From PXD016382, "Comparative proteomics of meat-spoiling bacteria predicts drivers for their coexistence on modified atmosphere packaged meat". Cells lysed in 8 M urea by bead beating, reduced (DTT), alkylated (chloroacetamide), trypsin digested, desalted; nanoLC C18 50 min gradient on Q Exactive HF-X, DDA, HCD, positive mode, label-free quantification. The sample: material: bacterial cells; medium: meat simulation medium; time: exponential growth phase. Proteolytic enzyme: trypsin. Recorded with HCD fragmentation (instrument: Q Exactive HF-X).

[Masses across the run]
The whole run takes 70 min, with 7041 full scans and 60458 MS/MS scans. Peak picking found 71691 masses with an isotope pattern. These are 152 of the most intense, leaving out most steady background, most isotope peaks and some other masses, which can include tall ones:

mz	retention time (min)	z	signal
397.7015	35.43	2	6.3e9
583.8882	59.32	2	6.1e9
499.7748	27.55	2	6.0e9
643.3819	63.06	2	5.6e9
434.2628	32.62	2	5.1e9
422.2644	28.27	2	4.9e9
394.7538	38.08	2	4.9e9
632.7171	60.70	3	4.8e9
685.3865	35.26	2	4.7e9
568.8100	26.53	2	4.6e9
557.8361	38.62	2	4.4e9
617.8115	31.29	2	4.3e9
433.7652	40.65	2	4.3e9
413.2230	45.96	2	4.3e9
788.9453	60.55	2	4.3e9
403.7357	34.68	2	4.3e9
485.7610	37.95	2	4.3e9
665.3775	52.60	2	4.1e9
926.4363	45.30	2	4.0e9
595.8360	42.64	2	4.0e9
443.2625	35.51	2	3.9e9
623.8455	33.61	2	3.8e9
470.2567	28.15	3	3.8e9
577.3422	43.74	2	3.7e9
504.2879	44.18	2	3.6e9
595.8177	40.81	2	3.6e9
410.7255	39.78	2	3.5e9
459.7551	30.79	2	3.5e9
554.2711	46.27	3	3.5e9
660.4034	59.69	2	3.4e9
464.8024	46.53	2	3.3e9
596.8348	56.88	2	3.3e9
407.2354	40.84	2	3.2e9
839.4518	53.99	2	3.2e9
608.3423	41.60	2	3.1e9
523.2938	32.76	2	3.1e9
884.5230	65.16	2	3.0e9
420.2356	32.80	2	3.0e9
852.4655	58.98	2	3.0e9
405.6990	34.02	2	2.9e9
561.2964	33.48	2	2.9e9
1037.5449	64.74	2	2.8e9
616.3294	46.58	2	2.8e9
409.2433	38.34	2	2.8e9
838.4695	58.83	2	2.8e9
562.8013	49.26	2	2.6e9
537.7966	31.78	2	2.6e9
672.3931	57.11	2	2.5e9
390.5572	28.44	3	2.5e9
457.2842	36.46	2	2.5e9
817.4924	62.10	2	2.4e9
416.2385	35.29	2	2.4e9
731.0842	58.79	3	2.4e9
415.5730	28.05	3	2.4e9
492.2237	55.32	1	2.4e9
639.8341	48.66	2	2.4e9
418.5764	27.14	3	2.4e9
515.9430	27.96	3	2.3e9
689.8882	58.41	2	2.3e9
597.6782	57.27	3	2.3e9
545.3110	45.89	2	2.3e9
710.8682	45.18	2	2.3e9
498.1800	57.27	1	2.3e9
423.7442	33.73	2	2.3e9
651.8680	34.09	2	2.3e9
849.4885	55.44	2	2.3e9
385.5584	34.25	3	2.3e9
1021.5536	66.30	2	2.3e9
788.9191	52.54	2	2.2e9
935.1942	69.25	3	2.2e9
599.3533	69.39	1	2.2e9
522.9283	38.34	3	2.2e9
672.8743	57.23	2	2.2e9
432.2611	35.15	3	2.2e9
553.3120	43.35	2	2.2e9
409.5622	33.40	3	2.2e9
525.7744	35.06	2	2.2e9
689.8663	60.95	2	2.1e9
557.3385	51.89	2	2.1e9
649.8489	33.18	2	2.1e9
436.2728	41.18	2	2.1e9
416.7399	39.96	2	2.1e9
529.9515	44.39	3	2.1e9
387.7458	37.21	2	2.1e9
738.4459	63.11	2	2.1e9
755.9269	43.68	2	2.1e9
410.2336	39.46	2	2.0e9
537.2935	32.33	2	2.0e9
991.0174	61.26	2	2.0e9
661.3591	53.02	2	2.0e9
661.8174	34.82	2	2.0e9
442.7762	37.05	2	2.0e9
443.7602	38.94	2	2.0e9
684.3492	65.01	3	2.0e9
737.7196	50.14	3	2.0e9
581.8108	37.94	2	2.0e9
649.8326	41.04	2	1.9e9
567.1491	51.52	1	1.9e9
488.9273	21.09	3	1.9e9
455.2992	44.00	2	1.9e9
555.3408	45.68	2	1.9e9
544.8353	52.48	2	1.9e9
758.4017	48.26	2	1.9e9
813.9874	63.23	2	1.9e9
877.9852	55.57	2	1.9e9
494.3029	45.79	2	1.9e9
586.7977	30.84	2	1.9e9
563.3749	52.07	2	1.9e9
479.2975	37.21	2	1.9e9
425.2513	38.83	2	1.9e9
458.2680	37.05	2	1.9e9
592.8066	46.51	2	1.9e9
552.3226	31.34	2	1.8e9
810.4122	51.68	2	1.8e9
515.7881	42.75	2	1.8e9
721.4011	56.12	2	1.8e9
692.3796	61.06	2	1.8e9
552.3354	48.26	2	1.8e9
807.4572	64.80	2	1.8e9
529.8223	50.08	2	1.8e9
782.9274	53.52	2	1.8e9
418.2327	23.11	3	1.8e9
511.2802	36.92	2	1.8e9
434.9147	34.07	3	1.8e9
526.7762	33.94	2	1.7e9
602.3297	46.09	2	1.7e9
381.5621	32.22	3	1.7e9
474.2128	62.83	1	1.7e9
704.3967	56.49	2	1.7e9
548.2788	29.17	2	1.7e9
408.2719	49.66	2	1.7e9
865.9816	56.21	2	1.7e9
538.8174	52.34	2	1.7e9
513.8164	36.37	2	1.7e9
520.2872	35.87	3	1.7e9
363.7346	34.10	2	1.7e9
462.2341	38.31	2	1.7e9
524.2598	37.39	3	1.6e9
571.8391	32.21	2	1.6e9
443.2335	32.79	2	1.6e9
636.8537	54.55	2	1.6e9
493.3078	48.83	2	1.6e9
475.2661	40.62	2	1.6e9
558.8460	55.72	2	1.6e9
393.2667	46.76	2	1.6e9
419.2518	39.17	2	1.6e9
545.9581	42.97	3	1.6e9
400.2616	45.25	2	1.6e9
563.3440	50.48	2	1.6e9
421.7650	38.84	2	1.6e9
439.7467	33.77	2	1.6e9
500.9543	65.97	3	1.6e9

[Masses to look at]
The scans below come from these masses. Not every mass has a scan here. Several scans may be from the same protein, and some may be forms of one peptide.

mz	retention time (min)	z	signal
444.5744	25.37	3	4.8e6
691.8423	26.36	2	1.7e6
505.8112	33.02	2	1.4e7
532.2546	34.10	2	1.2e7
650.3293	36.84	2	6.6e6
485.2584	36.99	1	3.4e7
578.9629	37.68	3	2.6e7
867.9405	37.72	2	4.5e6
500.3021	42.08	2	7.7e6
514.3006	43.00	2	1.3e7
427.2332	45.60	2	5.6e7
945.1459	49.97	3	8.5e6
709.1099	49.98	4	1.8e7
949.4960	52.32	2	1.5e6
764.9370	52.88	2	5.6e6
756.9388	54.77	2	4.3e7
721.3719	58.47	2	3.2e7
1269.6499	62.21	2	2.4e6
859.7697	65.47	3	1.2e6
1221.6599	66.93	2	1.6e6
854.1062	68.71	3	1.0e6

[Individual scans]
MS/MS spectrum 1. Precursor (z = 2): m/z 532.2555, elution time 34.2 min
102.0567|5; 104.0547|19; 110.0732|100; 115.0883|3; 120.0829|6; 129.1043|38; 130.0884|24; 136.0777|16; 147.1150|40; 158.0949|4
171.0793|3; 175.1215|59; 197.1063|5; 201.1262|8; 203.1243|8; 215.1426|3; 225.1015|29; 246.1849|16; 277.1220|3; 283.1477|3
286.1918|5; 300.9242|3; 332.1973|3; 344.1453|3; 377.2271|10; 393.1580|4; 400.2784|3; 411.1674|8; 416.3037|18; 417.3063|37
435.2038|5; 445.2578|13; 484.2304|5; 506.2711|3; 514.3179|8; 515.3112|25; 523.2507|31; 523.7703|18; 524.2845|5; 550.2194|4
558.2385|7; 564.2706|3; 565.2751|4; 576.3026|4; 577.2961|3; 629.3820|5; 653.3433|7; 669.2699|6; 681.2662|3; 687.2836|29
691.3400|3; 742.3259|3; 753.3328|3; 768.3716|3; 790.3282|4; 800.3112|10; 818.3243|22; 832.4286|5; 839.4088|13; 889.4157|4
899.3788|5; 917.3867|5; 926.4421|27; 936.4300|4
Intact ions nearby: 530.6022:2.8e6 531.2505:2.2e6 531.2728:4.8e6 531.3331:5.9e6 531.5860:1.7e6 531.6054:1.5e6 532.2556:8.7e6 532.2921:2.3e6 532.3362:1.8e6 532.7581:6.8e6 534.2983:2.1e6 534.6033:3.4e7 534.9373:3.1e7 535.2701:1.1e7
Interpreted peaks: y1 147.1150; y2 246.1849; y3 377.2271; y4 506.2711; y5 653.3433; y6 768.3716; y7 839.4088; y8 926.4421; b2 225.1015; b4 411.1674; b5 558.2385; b6 687.2836; b6++ 344.1453; b7 818.3243; b8 917.3867; y1-H2O 129.1043; y1-NH3 130.0884; b4-H2O 393.1580; b6-H2O 669.2699; b7-H2O 800.3112; b8-H2O 899.3788; a2 197.1063; a7 790.3282; p-H2O++ 523.2507; internal-FE 277.1220; E immonium 102.0567; M immonium 104.0547; H immonium 110.0732; F immonium 120.0829
Suggested sequence: HSADFEMVK (confidence 99%)

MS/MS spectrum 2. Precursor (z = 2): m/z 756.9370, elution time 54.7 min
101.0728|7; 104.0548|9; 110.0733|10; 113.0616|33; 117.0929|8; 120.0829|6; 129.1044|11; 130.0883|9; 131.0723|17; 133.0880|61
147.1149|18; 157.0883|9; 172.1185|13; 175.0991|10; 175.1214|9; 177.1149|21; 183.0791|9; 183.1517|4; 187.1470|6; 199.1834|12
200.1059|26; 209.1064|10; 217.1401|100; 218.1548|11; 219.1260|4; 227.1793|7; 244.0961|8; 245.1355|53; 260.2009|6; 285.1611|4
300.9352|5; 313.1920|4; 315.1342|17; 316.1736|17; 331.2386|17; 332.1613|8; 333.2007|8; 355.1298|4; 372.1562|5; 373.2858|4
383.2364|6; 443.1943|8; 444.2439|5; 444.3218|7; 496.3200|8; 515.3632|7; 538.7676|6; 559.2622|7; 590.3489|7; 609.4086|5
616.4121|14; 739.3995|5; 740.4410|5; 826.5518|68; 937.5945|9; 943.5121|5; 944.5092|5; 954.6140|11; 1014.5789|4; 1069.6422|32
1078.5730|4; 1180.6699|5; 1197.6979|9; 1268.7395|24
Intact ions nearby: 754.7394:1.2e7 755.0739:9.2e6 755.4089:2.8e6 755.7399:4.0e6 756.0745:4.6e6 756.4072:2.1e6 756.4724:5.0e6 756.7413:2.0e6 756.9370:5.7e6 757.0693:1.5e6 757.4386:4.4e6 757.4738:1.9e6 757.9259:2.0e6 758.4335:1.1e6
Interpreted peaks: y1 147.1149; y2 218.1548; y3 331.2386; y4 444.3218; y5 515.3632; y6 616.4121; y8 826.5518; y9 954.6140; y10 1069.6422; y11 1197.6979; y12 1268.7395; b2 245.1355; b3 316.1736; b5 559.2622; y1-H2O 129.1044; y1-NH3 130.0883; y11-NH3 1180.6699; y11-H2O++ 590.3489; a2 217.1401; internal-IL-CO 199.1834; internal-AQ 200.1059; internal-IL 227.1793; internal-QD 244.0961; internal-IAQ 313.1920; internal-AQD 315.1342; internal-QDQ 372.1562; internal-PITA 383.2364; internal-AQDQ 443.1943; internal-PITAI 496.3200; internal-PITAIL 609.4086; Q immonium 101.0728; M immonium 104.0548
Suggested sequence: MIAQDQPITAILAK (confidence 99%)

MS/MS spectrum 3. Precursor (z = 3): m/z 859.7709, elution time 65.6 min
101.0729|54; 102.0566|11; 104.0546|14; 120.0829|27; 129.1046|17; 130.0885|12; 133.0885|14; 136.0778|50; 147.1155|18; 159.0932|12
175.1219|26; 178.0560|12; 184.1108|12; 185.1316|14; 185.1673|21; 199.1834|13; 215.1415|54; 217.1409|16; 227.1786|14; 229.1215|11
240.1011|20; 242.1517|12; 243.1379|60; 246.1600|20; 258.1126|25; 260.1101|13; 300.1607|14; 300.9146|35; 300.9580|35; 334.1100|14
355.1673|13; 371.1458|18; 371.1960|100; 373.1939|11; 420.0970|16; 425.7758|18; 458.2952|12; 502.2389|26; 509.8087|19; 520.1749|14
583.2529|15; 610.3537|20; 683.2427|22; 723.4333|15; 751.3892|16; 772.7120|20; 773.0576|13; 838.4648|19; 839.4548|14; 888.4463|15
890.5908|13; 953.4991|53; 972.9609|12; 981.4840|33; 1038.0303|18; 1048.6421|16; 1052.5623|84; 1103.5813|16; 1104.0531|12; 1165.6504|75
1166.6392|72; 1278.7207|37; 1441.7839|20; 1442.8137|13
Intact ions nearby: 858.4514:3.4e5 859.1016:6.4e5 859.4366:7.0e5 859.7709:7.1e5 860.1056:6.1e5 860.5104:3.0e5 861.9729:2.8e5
Interpreted peaks: y1 175.1219; y2 246.1600; y5 610.3537; y6 723.4333; y7 838.4648; y8 953.4991; y9 1052.5623; y10 1165.6504; y11 1278.7207; y12 1441.7839; b2 243.1379; b3 371.1960; b4 502.2389; a2 215.1415; internal-IDA 300.1607; internal-DAM(+15.99) 334.1100; internal-QMI 373.1939; Q immonium 101.0729; E immonium 102.0566; M immonium 104.0546; Y immonium 136.0778
Suggested sequence: IEQMIDAM(+15.99)DAYIIVDDLNHLAR isolated at M+2 (confidence 98%)

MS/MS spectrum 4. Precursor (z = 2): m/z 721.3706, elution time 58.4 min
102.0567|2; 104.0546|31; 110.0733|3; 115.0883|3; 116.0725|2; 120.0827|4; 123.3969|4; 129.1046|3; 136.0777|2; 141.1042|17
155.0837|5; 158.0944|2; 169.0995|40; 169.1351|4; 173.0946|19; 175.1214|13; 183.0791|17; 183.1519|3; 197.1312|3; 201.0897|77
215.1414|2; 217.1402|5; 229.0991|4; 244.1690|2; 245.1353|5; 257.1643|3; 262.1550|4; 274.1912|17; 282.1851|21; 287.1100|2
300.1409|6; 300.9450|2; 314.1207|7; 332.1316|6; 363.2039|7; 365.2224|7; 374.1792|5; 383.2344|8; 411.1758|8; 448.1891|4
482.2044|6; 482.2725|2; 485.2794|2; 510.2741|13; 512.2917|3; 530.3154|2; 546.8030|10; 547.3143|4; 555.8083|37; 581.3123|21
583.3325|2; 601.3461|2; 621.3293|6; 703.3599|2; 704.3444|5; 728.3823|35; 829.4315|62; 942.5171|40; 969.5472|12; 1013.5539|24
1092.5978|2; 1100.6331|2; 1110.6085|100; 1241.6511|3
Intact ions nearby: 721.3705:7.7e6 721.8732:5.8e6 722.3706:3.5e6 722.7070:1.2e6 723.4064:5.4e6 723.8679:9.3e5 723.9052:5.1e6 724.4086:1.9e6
Interpreted peaks: y1 175.1214; y2 262.1550; y3 363.2039; y4 510.2741; y5 581.3123; y6 728.3823; y7 829.4315; y8 942.5171; y9 1013.5539; y10 1110.6085; y10++ 555.8083; y11 1241.6511; y11++ 621.3293; b2 201.0897; b3 332.1316; y1-NH3 158.0944; y10-H2O 1092.5978; y10-H2O++ 546.8030; b2-H2O 183.0791; b3-H2O 314.1207; b4-H2O 411.1758; a1 102.0567; a2 173.0946; internal-PA-CO 141.1042; internal-PA 169.0995; internal-LT-H2O 197.1312; internal-LT 215.1414; internal-PAL 282.1851; internal-AMP 300.1409; internal-PALT 383.2344; internal-PALTFA 601.3461; M immonium 104.0546; F immonium 120.0827
Suggested sequence: EAMPALTFAFTSR (confidence 99%)

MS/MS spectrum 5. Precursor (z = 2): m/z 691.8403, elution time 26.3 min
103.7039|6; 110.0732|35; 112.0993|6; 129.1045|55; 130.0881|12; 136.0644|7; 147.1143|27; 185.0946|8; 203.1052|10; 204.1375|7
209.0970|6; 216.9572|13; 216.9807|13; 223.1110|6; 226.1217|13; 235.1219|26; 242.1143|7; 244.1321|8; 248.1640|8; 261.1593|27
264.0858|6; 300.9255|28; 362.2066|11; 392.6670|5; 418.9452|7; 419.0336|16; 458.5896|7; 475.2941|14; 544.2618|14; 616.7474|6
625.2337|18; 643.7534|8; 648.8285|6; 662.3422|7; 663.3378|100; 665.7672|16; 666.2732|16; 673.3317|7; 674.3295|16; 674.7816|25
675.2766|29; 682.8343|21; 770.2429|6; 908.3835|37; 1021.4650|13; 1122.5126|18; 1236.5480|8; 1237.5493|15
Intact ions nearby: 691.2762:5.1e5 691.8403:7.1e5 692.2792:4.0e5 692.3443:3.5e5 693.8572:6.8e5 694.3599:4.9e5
Interpreted peaks: y1 147.1143; y2 261.1593; y3 362.2066; y4 475.2941; b7 908.3835; b8 1021.4650; b9 1122.5126; b10 1236.5480; y1-H2O 129.1045; y1-NH3 130.0881; y2-NH3 244.1321; a2 223.1110; p-H2O++ 682.8343
Suggested sequence: SYREQEDLTNK (confidence 90%)

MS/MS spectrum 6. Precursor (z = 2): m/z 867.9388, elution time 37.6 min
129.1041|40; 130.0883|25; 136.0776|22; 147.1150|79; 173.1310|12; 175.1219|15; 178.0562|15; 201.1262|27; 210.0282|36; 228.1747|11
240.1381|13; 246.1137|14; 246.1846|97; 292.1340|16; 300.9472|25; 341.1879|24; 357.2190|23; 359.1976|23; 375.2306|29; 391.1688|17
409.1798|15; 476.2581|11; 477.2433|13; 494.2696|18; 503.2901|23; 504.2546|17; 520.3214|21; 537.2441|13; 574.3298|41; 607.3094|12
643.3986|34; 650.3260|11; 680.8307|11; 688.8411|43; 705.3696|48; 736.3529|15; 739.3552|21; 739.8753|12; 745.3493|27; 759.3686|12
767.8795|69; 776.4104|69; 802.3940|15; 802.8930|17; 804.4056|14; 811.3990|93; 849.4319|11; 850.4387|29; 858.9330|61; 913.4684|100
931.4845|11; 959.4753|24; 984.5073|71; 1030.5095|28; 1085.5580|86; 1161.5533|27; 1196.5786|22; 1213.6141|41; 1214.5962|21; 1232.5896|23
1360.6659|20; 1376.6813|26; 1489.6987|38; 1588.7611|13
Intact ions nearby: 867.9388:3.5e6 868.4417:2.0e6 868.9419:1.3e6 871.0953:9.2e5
Interpreted peaks: y1 147.1150; y2 246.1846; y3 375.2306; y4 503.2901; y5 574.3298; y6 705.3696; y7 776.4104; y8 913.4684; y9 984.5073; y10 1085.5580; y11 1213.6141; y11++ 607.3094; y12 1376.6813; y12++ 688.8411; y14++ 767.8795; y15++ 811.3990; b2 201.1262; b4 359.1976; b6 650.3260; b9 959.4753; b10 1030.5095; b11 1161.5533; b12 1232.5896; b13 1360.6659; b13++ 680.8307; b14 1489.6987; b14++ 745.3493; b15 1588.7611; y1-H2O 129.1041; y1-NH3 130.0883; y2-H2O 228.1747; y3-H2O 357.2190; y11-NH3 1196.5786; y15-H2O++ 802.3940; y15-NH3++ 802.8930; b3-H2O 240.1381; b4-H2O 341.1879; b5-H2O 504.2546; b8-H2O 804.4056; b14-H2O++ 736.3529; a2 173.1310; p-H2O++ 858.9330; internal-SGT 246.1137; internal-YQ 292.1340; internal-SGTY 409.1798; Y immonium 136.0776
Suggested sequence: ISGTYQTAHAMAQEVK (confidence 99%)

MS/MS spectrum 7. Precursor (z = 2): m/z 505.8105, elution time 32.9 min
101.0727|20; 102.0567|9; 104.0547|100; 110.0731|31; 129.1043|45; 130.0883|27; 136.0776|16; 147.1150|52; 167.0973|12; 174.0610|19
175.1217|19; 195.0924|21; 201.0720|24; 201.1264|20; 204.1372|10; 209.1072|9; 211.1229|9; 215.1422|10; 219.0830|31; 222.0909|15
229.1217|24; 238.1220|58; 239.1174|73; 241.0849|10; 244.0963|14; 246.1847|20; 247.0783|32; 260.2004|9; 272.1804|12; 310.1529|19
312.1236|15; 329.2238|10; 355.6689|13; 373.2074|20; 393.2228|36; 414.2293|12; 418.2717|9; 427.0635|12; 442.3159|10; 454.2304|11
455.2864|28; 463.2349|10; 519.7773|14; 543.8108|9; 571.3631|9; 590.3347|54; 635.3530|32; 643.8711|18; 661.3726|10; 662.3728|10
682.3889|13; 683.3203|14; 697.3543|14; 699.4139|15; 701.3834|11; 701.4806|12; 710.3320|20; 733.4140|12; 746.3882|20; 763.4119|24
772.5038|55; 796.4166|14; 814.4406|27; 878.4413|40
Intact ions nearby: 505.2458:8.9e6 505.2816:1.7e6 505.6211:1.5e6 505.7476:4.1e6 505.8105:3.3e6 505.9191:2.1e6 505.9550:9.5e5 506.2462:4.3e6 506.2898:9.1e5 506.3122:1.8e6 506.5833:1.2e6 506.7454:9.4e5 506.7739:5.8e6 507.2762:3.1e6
Interpreted peaks: y1 147.1150; y2 260.2004; y4 418.2717; y8 772.5038; y9++ 455.2864; b2 239.1174; b3 310.1529; y1-H2O 129.1043; y1-NH3 130.0883; b7-H2O 662.3728; b8-H2O 733.4140; a2 211.1229; H immonium 110.0731
Suggested sequence: THAAIVSAIK (confidence 98%)

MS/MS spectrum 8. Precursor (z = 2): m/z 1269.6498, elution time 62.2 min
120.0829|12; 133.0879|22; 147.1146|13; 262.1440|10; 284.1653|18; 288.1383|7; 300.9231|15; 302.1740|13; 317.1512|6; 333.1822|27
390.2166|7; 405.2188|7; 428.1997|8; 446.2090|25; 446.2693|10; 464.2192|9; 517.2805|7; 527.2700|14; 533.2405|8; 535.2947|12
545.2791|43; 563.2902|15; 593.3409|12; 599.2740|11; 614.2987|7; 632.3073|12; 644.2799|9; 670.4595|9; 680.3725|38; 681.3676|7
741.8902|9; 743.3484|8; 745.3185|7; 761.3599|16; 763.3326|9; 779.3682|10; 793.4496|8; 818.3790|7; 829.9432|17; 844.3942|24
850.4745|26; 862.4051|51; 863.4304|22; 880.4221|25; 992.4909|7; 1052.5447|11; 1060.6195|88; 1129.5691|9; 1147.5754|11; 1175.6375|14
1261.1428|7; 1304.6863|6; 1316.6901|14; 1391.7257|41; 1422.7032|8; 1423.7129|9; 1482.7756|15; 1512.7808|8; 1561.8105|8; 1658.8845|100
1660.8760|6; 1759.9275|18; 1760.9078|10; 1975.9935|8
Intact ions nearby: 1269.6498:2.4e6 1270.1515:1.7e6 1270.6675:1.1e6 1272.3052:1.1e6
Interpreted peaks: y1 147.1146; y2 262.1440; y3 333.1822; y4 446.2693; y5 593.3409; y6 680.3725; y7 793.4496; y8 850.4745; y10 1060.6195; y11 1175.6375; y12 1304.6863; y13 1391.7257; y15 1561.8105; y16 1658.8845; y16++ 829.9432; y17 1759.9275; y19 1975.9935; b4 317.1512; b5 464.2192; b6 563.2902; b8 779.3682; b9 880.4221; b12 1147.5754; b5-H2O 446.2090; b6-H2O 545.2791; b7-H2O 632.3073; b8-H2O 761.3599; b9-H2O 862.4051; b12-H2O 1129.5691; a6 535.2947; p-NH3++ 1261.1428; internal-GTFV 405.2188; internal-PGISED 599.2740; F immonium 120.0829
Suggested sequence: GTGTFVSETPGISEDPLGLSFIADK (confidence 99%)

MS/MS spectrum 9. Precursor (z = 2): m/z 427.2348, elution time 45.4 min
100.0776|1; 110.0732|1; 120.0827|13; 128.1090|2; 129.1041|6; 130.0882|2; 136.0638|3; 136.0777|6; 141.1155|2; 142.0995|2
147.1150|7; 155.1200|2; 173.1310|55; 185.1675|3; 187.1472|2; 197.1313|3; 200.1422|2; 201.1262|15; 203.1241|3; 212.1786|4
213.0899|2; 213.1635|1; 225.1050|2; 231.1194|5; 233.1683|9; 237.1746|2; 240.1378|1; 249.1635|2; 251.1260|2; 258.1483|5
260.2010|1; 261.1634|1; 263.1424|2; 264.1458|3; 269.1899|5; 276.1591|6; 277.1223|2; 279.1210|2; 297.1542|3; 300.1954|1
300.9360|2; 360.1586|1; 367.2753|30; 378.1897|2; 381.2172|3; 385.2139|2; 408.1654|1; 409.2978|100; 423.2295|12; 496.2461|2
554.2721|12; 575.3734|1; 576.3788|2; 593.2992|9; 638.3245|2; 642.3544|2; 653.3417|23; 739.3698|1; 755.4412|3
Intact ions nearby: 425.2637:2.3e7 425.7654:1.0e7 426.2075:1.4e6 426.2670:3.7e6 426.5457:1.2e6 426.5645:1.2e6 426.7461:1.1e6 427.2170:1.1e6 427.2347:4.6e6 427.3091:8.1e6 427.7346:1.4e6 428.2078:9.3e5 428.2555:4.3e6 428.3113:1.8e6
Interpreted peaks: y1 147.1150; y2 276.1591; y3 423.2295; y4 554.2721; y5 653.3417; b2 201.1262; b3 300.1954; y1-H2O 129.1041; y1-NH3 130.0882; y2-H2O 258.1483; a2 173.1310; internal-VMF 378.1897; internal-MFE 408.1654; F immonium 120.0827
Suggested sequence: SLVMFEK (confidence 99%)

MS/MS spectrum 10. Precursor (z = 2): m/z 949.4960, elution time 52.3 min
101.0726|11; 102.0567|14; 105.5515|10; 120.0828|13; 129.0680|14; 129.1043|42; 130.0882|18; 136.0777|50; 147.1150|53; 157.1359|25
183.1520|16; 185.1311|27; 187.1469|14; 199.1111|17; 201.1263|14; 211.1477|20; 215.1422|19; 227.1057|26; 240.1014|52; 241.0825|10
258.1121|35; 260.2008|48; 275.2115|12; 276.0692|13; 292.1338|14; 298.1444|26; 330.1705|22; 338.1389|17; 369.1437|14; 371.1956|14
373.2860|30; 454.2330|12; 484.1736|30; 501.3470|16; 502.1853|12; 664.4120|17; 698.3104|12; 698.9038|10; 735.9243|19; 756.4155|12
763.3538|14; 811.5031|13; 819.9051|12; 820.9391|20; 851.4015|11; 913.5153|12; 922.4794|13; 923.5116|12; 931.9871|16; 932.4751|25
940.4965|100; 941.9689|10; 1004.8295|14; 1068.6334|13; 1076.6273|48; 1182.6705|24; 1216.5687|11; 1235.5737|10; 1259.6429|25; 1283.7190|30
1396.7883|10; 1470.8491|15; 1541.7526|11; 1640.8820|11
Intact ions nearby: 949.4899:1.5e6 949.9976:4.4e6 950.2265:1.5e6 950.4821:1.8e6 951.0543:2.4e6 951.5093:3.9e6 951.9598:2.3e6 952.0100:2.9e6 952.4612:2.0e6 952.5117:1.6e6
Interpreted peaks: y1 147.1150; y2 260.2008; y3 373.2860; y4 501.3470; y5 664.4120; y8 1068.6334; y9 1182.6705; y10 1283.7190; y11++ 698.9038; y12++ 756.4155; y13 1640.8820; y13++ 820.9391; b2 258.1121; b4 502.1853; b12++ 763.3538; b13++ 819.9051; y1-H2O 129.1043; y1-NH3 130.0882; b2-H2O 240.1014; b2-NH3 241.0825; b3-H2O 369.1437; b4-H2O 484.1736; b6-H2O 698.3104; b10-H2O 1216.5687; a1 102.0567; p-H2O++ 940.4965; internal-LT-CO 187.1469; internal-LT 215.1422; internal-YQ 292.1338; internal-DLT 330.1705; Q immonium 101.0726; F immonium 120.0828; Y immonium 136.0777
Suggested sequence: EQEDLTNKEFYQLLK (confidence 99%)

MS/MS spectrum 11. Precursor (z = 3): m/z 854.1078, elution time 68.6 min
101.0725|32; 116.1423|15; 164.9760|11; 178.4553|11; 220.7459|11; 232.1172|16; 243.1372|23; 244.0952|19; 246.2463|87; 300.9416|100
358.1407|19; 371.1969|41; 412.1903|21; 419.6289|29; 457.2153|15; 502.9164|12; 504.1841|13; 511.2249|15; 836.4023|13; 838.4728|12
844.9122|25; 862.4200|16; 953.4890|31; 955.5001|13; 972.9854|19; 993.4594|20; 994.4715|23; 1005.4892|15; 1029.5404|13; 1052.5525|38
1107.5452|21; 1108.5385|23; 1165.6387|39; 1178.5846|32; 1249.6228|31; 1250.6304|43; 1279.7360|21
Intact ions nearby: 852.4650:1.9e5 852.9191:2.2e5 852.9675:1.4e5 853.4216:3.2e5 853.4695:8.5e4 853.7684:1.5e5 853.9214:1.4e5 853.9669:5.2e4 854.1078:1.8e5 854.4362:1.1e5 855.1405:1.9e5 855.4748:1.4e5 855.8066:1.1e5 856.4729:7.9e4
Interpreted peaks: y7 838.4728; y8 953.4890; y9 1052.5525; y10 1165.6387; y17++ 972.9854; y18++ 1029.5404; b2 243.1372; b3 371.1969; Q immonium 101.0725
Suggested sequence: IEQMIDAMDAYIIVDDLNHLAR isolated at M+1 (confidence 90%)

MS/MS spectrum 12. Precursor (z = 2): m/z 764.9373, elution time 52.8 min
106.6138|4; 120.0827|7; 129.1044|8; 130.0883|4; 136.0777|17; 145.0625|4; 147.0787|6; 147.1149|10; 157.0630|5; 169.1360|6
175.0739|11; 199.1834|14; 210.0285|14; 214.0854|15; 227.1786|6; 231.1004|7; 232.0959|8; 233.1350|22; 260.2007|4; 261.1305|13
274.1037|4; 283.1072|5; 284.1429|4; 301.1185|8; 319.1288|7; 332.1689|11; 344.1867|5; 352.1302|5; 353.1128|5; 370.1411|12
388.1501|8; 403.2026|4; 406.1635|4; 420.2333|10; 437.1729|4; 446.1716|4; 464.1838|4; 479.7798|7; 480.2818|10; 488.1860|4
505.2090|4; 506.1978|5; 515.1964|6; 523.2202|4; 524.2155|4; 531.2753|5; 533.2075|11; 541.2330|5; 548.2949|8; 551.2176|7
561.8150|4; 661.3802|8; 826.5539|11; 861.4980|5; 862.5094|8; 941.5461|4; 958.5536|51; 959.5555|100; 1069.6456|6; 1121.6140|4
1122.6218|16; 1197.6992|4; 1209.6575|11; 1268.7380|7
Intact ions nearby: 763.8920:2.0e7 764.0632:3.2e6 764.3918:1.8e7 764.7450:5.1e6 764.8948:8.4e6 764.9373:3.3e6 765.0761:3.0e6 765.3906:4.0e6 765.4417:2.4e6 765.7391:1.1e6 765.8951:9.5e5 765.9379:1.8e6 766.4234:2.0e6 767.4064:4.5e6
Relative to scan 2, this peptide measures about 16.00 Da heavier. Shared peaks include that scan's y1, y8, y10, y11 and y12. Shifted by that mass: that scan's b2 to 261.1305, b3 to 332.1689.
Interpreted peaks: y1 147.1149; y8 826.5539; y10 1069.6456; y11 1197.6992; y12 1268.7380; b2 261.1305; b3 332.1689; y1-H2O 129.1044; y1-NH3 130.0883; a2 233.1350
Suggested sequence: M(+15.99)IAQDQPITAILAK (confidence 90%)
Another precursor seems to contribute: SSGSSYPSLLQC(+57.02)LK (2+), giving b2 175.0739; b3 232.0959; y2 260.2007; b4 319.1288; b5 406.1635; y3 420.2333; y4 548.2949; y5 661.3802; y7 861.4980; y8 958.5536; y9 1121.6140

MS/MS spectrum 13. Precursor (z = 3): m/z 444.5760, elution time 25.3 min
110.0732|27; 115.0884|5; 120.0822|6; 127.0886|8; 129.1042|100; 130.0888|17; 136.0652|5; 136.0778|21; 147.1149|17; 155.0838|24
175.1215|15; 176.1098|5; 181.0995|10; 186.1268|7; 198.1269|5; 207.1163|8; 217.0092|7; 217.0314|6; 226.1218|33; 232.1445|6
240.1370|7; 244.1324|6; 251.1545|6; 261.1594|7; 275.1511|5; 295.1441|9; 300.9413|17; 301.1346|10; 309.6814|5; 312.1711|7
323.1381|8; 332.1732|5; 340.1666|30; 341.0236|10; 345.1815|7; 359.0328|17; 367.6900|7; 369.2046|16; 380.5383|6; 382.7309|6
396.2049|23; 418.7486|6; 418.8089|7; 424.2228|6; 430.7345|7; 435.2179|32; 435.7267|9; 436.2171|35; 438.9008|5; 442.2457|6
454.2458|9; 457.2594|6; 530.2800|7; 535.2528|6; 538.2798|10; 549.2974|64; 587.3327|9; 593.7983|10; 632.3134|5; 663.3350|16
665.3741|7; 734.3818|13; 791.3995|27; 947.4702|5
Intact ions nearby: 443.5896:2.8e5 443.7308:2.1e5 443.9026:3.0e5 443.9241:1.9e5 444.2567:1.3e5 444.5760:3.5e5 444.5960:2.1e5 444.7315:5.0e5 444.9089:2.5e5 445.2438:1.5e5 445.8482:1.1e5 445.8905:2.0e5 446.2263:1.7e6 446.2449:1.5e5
Interpreted peaks: y1 147.1149; y2 261.1594; y3 424.2228; y5 665.3741; y9++ 538.2798; b5 530.2800; y1-H2O 129.1042; y1-NH3 130.0888; y2-NH3 244.1324; y4-NH3 535.2528; y10-NH3++ 593.7983; b2-NH3 240.1370; b2-H2O++ 120.0822; p-NH3+++ 438.9008; H immonium 110.0732; Y immonium 136.0778
Suggested sequence: KQMAAHLQYNK (confidence 95%)

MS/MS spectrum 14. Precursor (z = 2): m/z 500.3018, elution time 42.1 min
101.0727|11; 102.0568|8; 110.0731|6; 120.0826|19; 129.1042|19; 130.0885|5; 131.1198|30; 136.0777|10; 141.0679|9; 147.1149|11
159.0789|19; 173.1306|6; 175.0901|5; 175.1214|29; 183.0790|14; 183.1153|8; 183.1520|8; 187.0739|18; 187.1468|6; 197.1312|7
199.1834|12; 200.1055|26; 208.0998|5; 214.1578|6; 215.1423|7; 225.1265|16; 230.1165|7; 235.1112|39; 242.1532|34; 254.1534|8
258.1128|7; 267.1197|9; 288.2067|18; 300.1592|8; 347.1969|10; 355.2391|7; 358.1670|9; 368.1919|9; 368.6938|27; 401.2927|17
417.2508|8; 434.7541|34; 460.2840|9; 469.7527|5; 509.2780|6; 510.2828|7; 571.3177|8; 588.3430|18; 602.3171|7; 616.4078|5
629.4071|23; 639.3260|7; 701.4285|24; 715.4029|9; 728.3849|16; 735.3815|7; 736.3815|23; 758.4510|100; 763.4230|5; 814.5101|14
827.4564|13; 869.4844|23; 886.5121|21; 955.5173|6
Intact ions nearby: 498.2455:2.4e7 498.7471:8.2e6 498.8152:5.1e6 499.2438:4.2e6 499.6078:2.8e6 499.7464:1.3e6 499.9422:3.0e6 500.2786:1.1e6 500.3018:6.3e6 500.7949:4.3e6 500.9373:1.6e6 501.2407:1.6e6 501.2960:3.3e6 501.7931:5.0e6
Interpreted peaks: y1 175.1214; y2 288.2067; y3 401.2927; y5 629.4071; y6 758.4510; y7 886.5121; b2 242.1532; y7-NH3 869.4844; y7-H2O++ 434.7541; b2-NH3 225.1265; a2 214.1578; internal-EEV 358.1670; Q immonium 101.0727; E immonium 102.0568
Suggested sequence: IQEEVLIR (confidence 99%)

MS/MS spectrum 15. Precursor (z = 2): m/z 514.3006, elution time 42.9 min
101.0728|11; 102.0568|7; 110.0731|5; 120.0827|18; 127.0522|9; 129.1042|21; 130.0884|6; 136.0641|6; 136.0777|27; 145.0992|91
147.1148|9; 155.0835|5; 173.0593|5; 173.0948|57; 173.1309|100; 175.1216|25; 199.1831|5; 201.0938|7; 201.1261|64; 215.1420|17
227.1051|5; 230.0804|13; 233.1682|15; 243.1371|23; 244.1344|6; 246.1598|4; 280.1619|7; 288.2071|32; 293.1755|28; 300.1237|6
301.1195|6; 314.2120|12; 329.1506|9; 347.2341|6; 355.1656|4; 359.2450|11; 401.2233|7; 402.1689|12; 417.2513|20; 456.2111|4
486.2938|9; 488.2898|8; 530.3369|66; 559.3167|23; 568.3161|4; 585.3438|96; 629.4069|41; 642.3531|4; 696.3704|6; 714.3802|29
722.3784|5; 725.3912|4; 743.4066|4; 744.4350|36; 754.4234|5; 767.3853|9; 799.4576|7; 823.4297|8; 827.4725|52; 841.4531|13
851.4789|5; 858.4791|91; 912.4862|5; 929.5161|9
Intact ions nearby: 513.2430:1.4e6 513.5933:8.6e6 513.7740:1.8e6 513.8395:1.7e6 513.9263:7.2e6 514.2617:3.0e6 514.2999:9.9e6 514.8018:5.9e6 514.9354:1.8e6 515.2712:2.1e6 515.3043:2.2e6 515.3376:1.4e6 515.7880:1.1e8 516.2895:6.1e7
Interpreted peaks: y1 175.1216; y2 246.1598; y3 359.2450; y4 488.2898; y5 585.3438; y5++ 293.1755; y7 827.4725; b2 201.1261; b3 314.2120; y5-NH3 568.3161; y6-H2O 696.3704; a2 173.1309; E immonium 102.0568
Suggested sequence: SIIEPEIAR (confidence 99%)

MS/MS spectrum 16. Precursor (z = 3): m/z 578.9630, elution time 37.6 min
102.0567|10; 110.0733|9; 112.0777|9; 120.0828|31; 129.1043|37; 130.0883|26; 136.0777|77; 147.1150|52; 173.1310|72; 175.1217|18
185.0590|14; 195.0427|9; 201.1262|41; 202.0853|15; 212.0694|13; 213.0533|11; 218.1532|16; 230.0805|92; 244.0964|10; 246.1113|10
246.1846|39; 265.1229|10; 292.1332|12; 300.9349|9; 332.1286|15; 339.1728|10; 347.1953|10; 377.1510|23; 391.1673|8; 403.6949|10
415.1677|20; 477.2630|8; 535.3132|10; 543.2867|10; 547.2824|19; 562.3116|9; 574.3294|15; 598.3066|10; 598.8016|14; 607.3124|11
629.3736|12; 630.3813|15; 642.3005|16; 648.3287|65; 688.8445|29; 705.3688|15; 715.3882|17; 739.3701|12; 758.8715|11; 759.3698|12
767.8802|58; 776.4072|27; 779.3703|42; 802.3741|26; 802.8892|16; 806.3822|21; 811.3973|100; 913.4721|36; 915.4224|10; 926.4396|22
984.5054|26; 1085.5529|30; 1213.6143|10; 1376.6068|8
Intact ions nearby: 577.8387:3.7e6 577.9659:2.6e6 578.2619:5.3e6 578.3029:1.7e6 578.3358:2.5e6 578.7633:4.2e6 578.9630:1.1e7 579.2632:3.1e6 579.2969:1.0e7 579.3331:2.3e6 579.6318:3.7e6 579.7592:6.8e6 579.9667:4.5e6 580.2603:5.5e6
The same neutral mass as scan 6, in a different charge state and at about the same time. Shared peaks include that scan's y8, y9, y10, y11, y11++, y12++, y14++ and y15++.
Interpreted peaks: y1 147.1150; y2 246.1846; y5 574.3294; y6 705.3688; y7 776.4072; y8 913.4721; y9 984.5054; y10 1085.5529; y10++ 543.2867; y11 1213.6143; y11++ 607.3124; y12++ 688.8445; y13++ 739.3701; y14++ 767.8802; y15++ 811.3973; b2 201.1262; y1-H2O 129.1043; y1-NH3 130.0883; y11-H2O++ 598.3066; y11-NH3++ 598.8016; y14-H2O++ 758.8715; y15-NH3++ 802.8892; a2 173.1310; internal-SGT 246.1113; internal-TY 265.1229; internal-YQ 292.1332; E immonium 102.0567; H immonium 110.0733; Y immonium 136.0777; y14-H2O++ 13C 759.3698
Suggested sequence: ISGTYQTAHAMAQEVK (confidence 99%)
Another precursor seems to contribute: DNFMTAEEAK (2+), giving y2 218.1532; b2 230.0805; y3 347.1953; b3 377.1510; y5 547.2824; y6 648.3287; y7 779.3703; y8 926.4396

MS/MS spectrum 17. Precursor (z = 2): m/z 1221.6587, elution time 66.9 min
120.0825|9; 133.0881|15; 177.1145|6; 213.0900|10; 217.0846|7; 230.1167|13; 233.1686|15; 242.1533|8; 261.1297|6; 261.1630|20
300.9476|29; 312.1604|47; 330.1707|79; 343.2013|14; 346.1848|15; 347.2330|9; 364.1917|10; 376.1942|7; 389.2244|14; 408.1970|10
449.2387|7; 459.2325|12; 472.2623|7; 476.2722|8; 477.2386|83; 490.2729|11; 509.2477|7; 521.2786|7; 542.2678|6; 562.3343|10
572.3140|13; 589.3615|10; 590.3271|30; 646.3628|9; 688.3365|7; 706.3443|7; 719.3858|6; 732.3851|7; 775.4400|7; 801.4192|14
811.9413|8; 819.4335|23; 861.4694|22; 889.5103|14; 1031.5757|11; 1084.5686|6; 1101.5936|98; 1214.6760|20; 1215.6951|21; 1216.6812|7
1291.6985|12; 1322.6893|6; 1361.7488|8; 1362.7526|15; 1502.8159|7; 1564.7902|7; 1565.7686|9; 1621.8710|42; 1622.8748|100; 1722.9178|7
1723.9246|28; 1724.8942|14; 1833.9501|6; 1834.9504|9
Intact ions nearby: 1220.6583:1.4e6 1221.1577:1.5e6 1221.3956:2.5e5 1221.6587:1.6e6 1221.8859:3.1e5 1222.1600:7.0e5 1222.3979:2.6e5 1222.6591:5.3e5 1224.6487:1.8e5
Interpreted peaks: none made
Suggested sequence: no confident match

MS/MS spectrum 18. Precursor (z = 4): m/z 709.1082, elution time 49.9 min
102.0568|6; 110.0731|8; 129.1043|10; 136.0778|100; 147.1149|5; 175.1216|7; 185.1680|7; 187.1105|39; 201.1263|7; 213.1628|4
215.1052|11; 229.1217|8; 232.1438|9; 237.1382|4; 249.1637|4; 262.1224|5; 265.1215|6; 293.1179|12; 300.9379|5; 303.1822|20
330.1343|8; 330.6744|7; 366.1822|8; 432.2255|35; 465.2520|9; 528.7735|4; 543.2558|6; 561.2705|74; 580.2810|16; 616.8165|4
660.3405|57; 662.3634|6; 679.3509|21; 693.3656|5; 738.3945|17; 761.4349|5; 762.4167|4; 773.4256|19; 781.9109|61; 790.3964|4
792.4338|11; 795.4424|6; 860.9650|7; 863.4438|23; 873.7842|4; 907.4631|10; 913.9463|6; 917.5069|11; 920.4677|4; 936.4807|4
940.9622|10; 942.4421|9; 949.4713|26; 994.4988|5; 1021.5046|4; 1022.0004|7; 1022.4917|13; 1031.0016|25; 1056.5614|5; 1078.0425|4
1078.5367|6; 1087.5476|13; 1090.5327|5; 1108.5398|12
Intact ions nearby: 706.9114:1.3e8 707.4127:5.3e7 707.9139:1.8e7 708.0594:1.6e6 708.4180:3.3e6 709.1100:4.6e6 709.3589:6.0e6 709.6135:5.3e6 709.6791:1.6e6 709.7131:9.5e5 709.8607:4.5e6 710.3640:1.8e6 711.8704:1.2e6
Interpreted peaks: y1 175.1216; y2 232.1438; y3 303.1822; y4 432.2255; y5 561.2705; y6 660.3405; y6++ 330.6744; y7 773.4256; y13++ 738.3945; y14++ 781.9109; y15++ 863.4438; y16++ 920.4677; y18++ 1021.5046; y19++ 1078.0425; y23+++ 873.7842; b2 215.1052; b3 330.1343; b5 580.2810; b6 679.3509; b7 792.4338; b8 907.4631; b9 994.4988; b10 1108.5398; b16++ 913.9463; b17++ 949.4713; b18++ 1031.0016; b19++ 1087.5476; y5-H2O 543.2558; b10-H2O 1090.5327; b17-NH3++ 940.9622; b18-H2O++ 1022.0004; b18-NH3++ 1022.4917; b19-H2O++ 1078.5367; a2 187.1105; internal-VI-CO 185.1680; internal-DI-CO 201.1263; internal-VI 213.1628; internal-DI 229.1217; internal-HV 237.1382; internal-DIH 366.1822; internal-VDIH 465.2520; E immonium 102.0568; H immonium 110.0731; Y immonium 136.0778
Suggested sequence: DVDIHVIDSNYSSRPQAYLVEEAGR (confidence 99%)

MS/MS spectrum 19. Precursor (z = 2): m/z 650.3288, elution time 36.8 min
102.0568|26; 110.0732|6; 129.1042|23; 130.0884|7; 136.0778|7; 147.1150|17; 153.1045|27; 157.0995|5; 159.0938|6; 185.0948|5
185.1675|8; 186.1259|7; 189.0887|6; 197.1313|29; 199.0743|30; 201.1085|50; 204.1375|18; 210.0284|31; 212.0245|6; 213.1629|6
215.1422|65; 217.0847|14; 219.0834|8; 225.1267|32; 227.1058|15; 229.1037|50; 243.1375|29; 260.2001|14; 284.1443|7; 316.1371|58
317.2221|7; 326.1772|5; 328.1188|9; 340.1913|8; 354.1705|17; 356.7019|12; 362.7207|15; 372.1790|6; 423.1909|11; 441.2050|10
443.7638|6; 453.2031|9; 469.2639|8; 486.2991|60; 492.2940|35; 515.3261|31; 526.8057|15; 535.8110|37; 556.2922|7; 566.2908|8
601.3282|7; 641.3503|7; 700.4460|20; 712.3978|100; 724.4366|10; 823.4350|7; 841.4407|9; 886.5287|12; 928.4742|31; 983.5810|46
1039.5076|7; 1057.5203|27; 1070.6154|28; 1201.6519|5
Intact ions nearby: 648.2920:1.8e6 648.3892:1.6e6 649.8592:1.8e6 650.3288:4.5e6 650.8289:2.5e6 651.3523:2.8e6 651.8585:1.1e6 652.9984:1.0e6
Interpreted peaks: y1 147.1150; y2 260.2001; y4 486.2991; y6 712.3978; y6++ 356.7019; y7 841.4407; y8 928.4742; y9 1057.5203; b2 243.1375; b3 372.1790; y1-H2O 129.1042; y1-NH3 130.0884; y7-H2O 823.4350; y9-H2O 1039.5076; b2-H2O 225.1267; b3-H2O 354.1705; b4-H2O 441.2050; a1 102.0568; a2 215.1422; internal-PEI 340.1913; internal-EPEP 453.2031; internal-PEPEI 566.2908
Suggested sequence: ELESEPEPEIK (confidence 99%)

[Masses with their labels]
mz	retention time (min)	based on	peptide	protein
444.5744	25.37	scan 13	KQMAAHLQYNK	FadR family transcriptional regulator (A0A1D2KL54)
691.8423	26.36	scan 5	SYREQEDLTNK	DegV family protein (A0A1D2KJE1)
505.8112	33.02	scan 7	THAAIVSAIK	FadR family transcriptional regulator (A0A1D2KL54)
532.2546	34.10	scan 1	HSADFEMVK	nhaK
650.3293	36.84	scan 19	ELESEPEPEIK	nhaK
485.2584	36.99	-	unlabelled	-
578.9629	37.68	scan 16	ISGTYQTAHAMAQEVK	DegV family protein (A0A1D2KJE1)
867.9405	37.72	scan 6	ISGTYQTAHAMAQEVK	DegV family protein (A0A1D2KJE1)
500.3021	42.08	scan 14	IQEEVLIR	nhaK
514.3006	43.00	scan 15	SIIEPEIAR	FadR family transcriptional regulator (A0A1D2KL54)
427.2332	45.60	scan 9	SLVMFEK	DegV family protein (A0A1D2KJE1)
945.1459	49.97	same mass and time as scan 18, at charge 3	DVDIHVIDSNYSSRPQAYLVEEAGR	DegV family protein (A0A1D2KJE1)
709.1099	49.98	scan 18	DVDIHVIDSNYSSRPQAYLVEEAGR	DegV family protein (A0A1D2KJE1)
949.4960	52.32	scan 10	EQEDLTNKEFYQLLK	DegV family protein (A0A1D2KJE1)
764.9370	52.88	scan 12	M(+15.99)IAQDQPITAILAK	DegV family protein (A0A1D2KJE1)
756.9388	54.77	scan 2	MIAQDQPITAILAK	DegV family protein (A0A1D2KJE1)
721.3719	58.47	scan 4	EAMPALTFAFTSR	tcyP
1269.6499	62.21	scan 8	GTGTFVSETPGISEDPLGLSFIADK	FadR family transcriptional regulator (A0A1D2KL54)
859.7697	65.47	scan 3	IEQMIDAM(+15.99)DAYIIVDDLNHLAR isolated at M+2	DegV family protein (A0A1D2KJE1)
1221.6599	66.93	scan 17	unlabelled	-
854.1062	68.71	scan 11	IEQMIDAMDAYIIVDDLNHLAR isolated at M+1	DegV family protein (A0A1D2KJE1)

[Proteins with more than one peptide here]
- Scans 1, 14 and 19: 3 peptides of Na+/H+ antiporter (nhaK, A0A1D2LCE9). These scans cover residues 448-458, 502-509 and 630-638 of its 689 residues.
- Scans 2, 3, 5, 6, 9, 10, 11, 12, 16 and 18: 7 peptides of DegV family protein (CNY62_07040, A0A1D2KJE1). These scans cover residues 36-53, 92-168 and 195-201 of its 280 residues.
- Scans 7, 8, 13 and 15: 4 peptides of FadR family transcriptional regulator (CNY62_08315, A0A1D2KL54). These scans cover residues 70-94, 106-114, 194-203 and 212-222 of its 228 residues.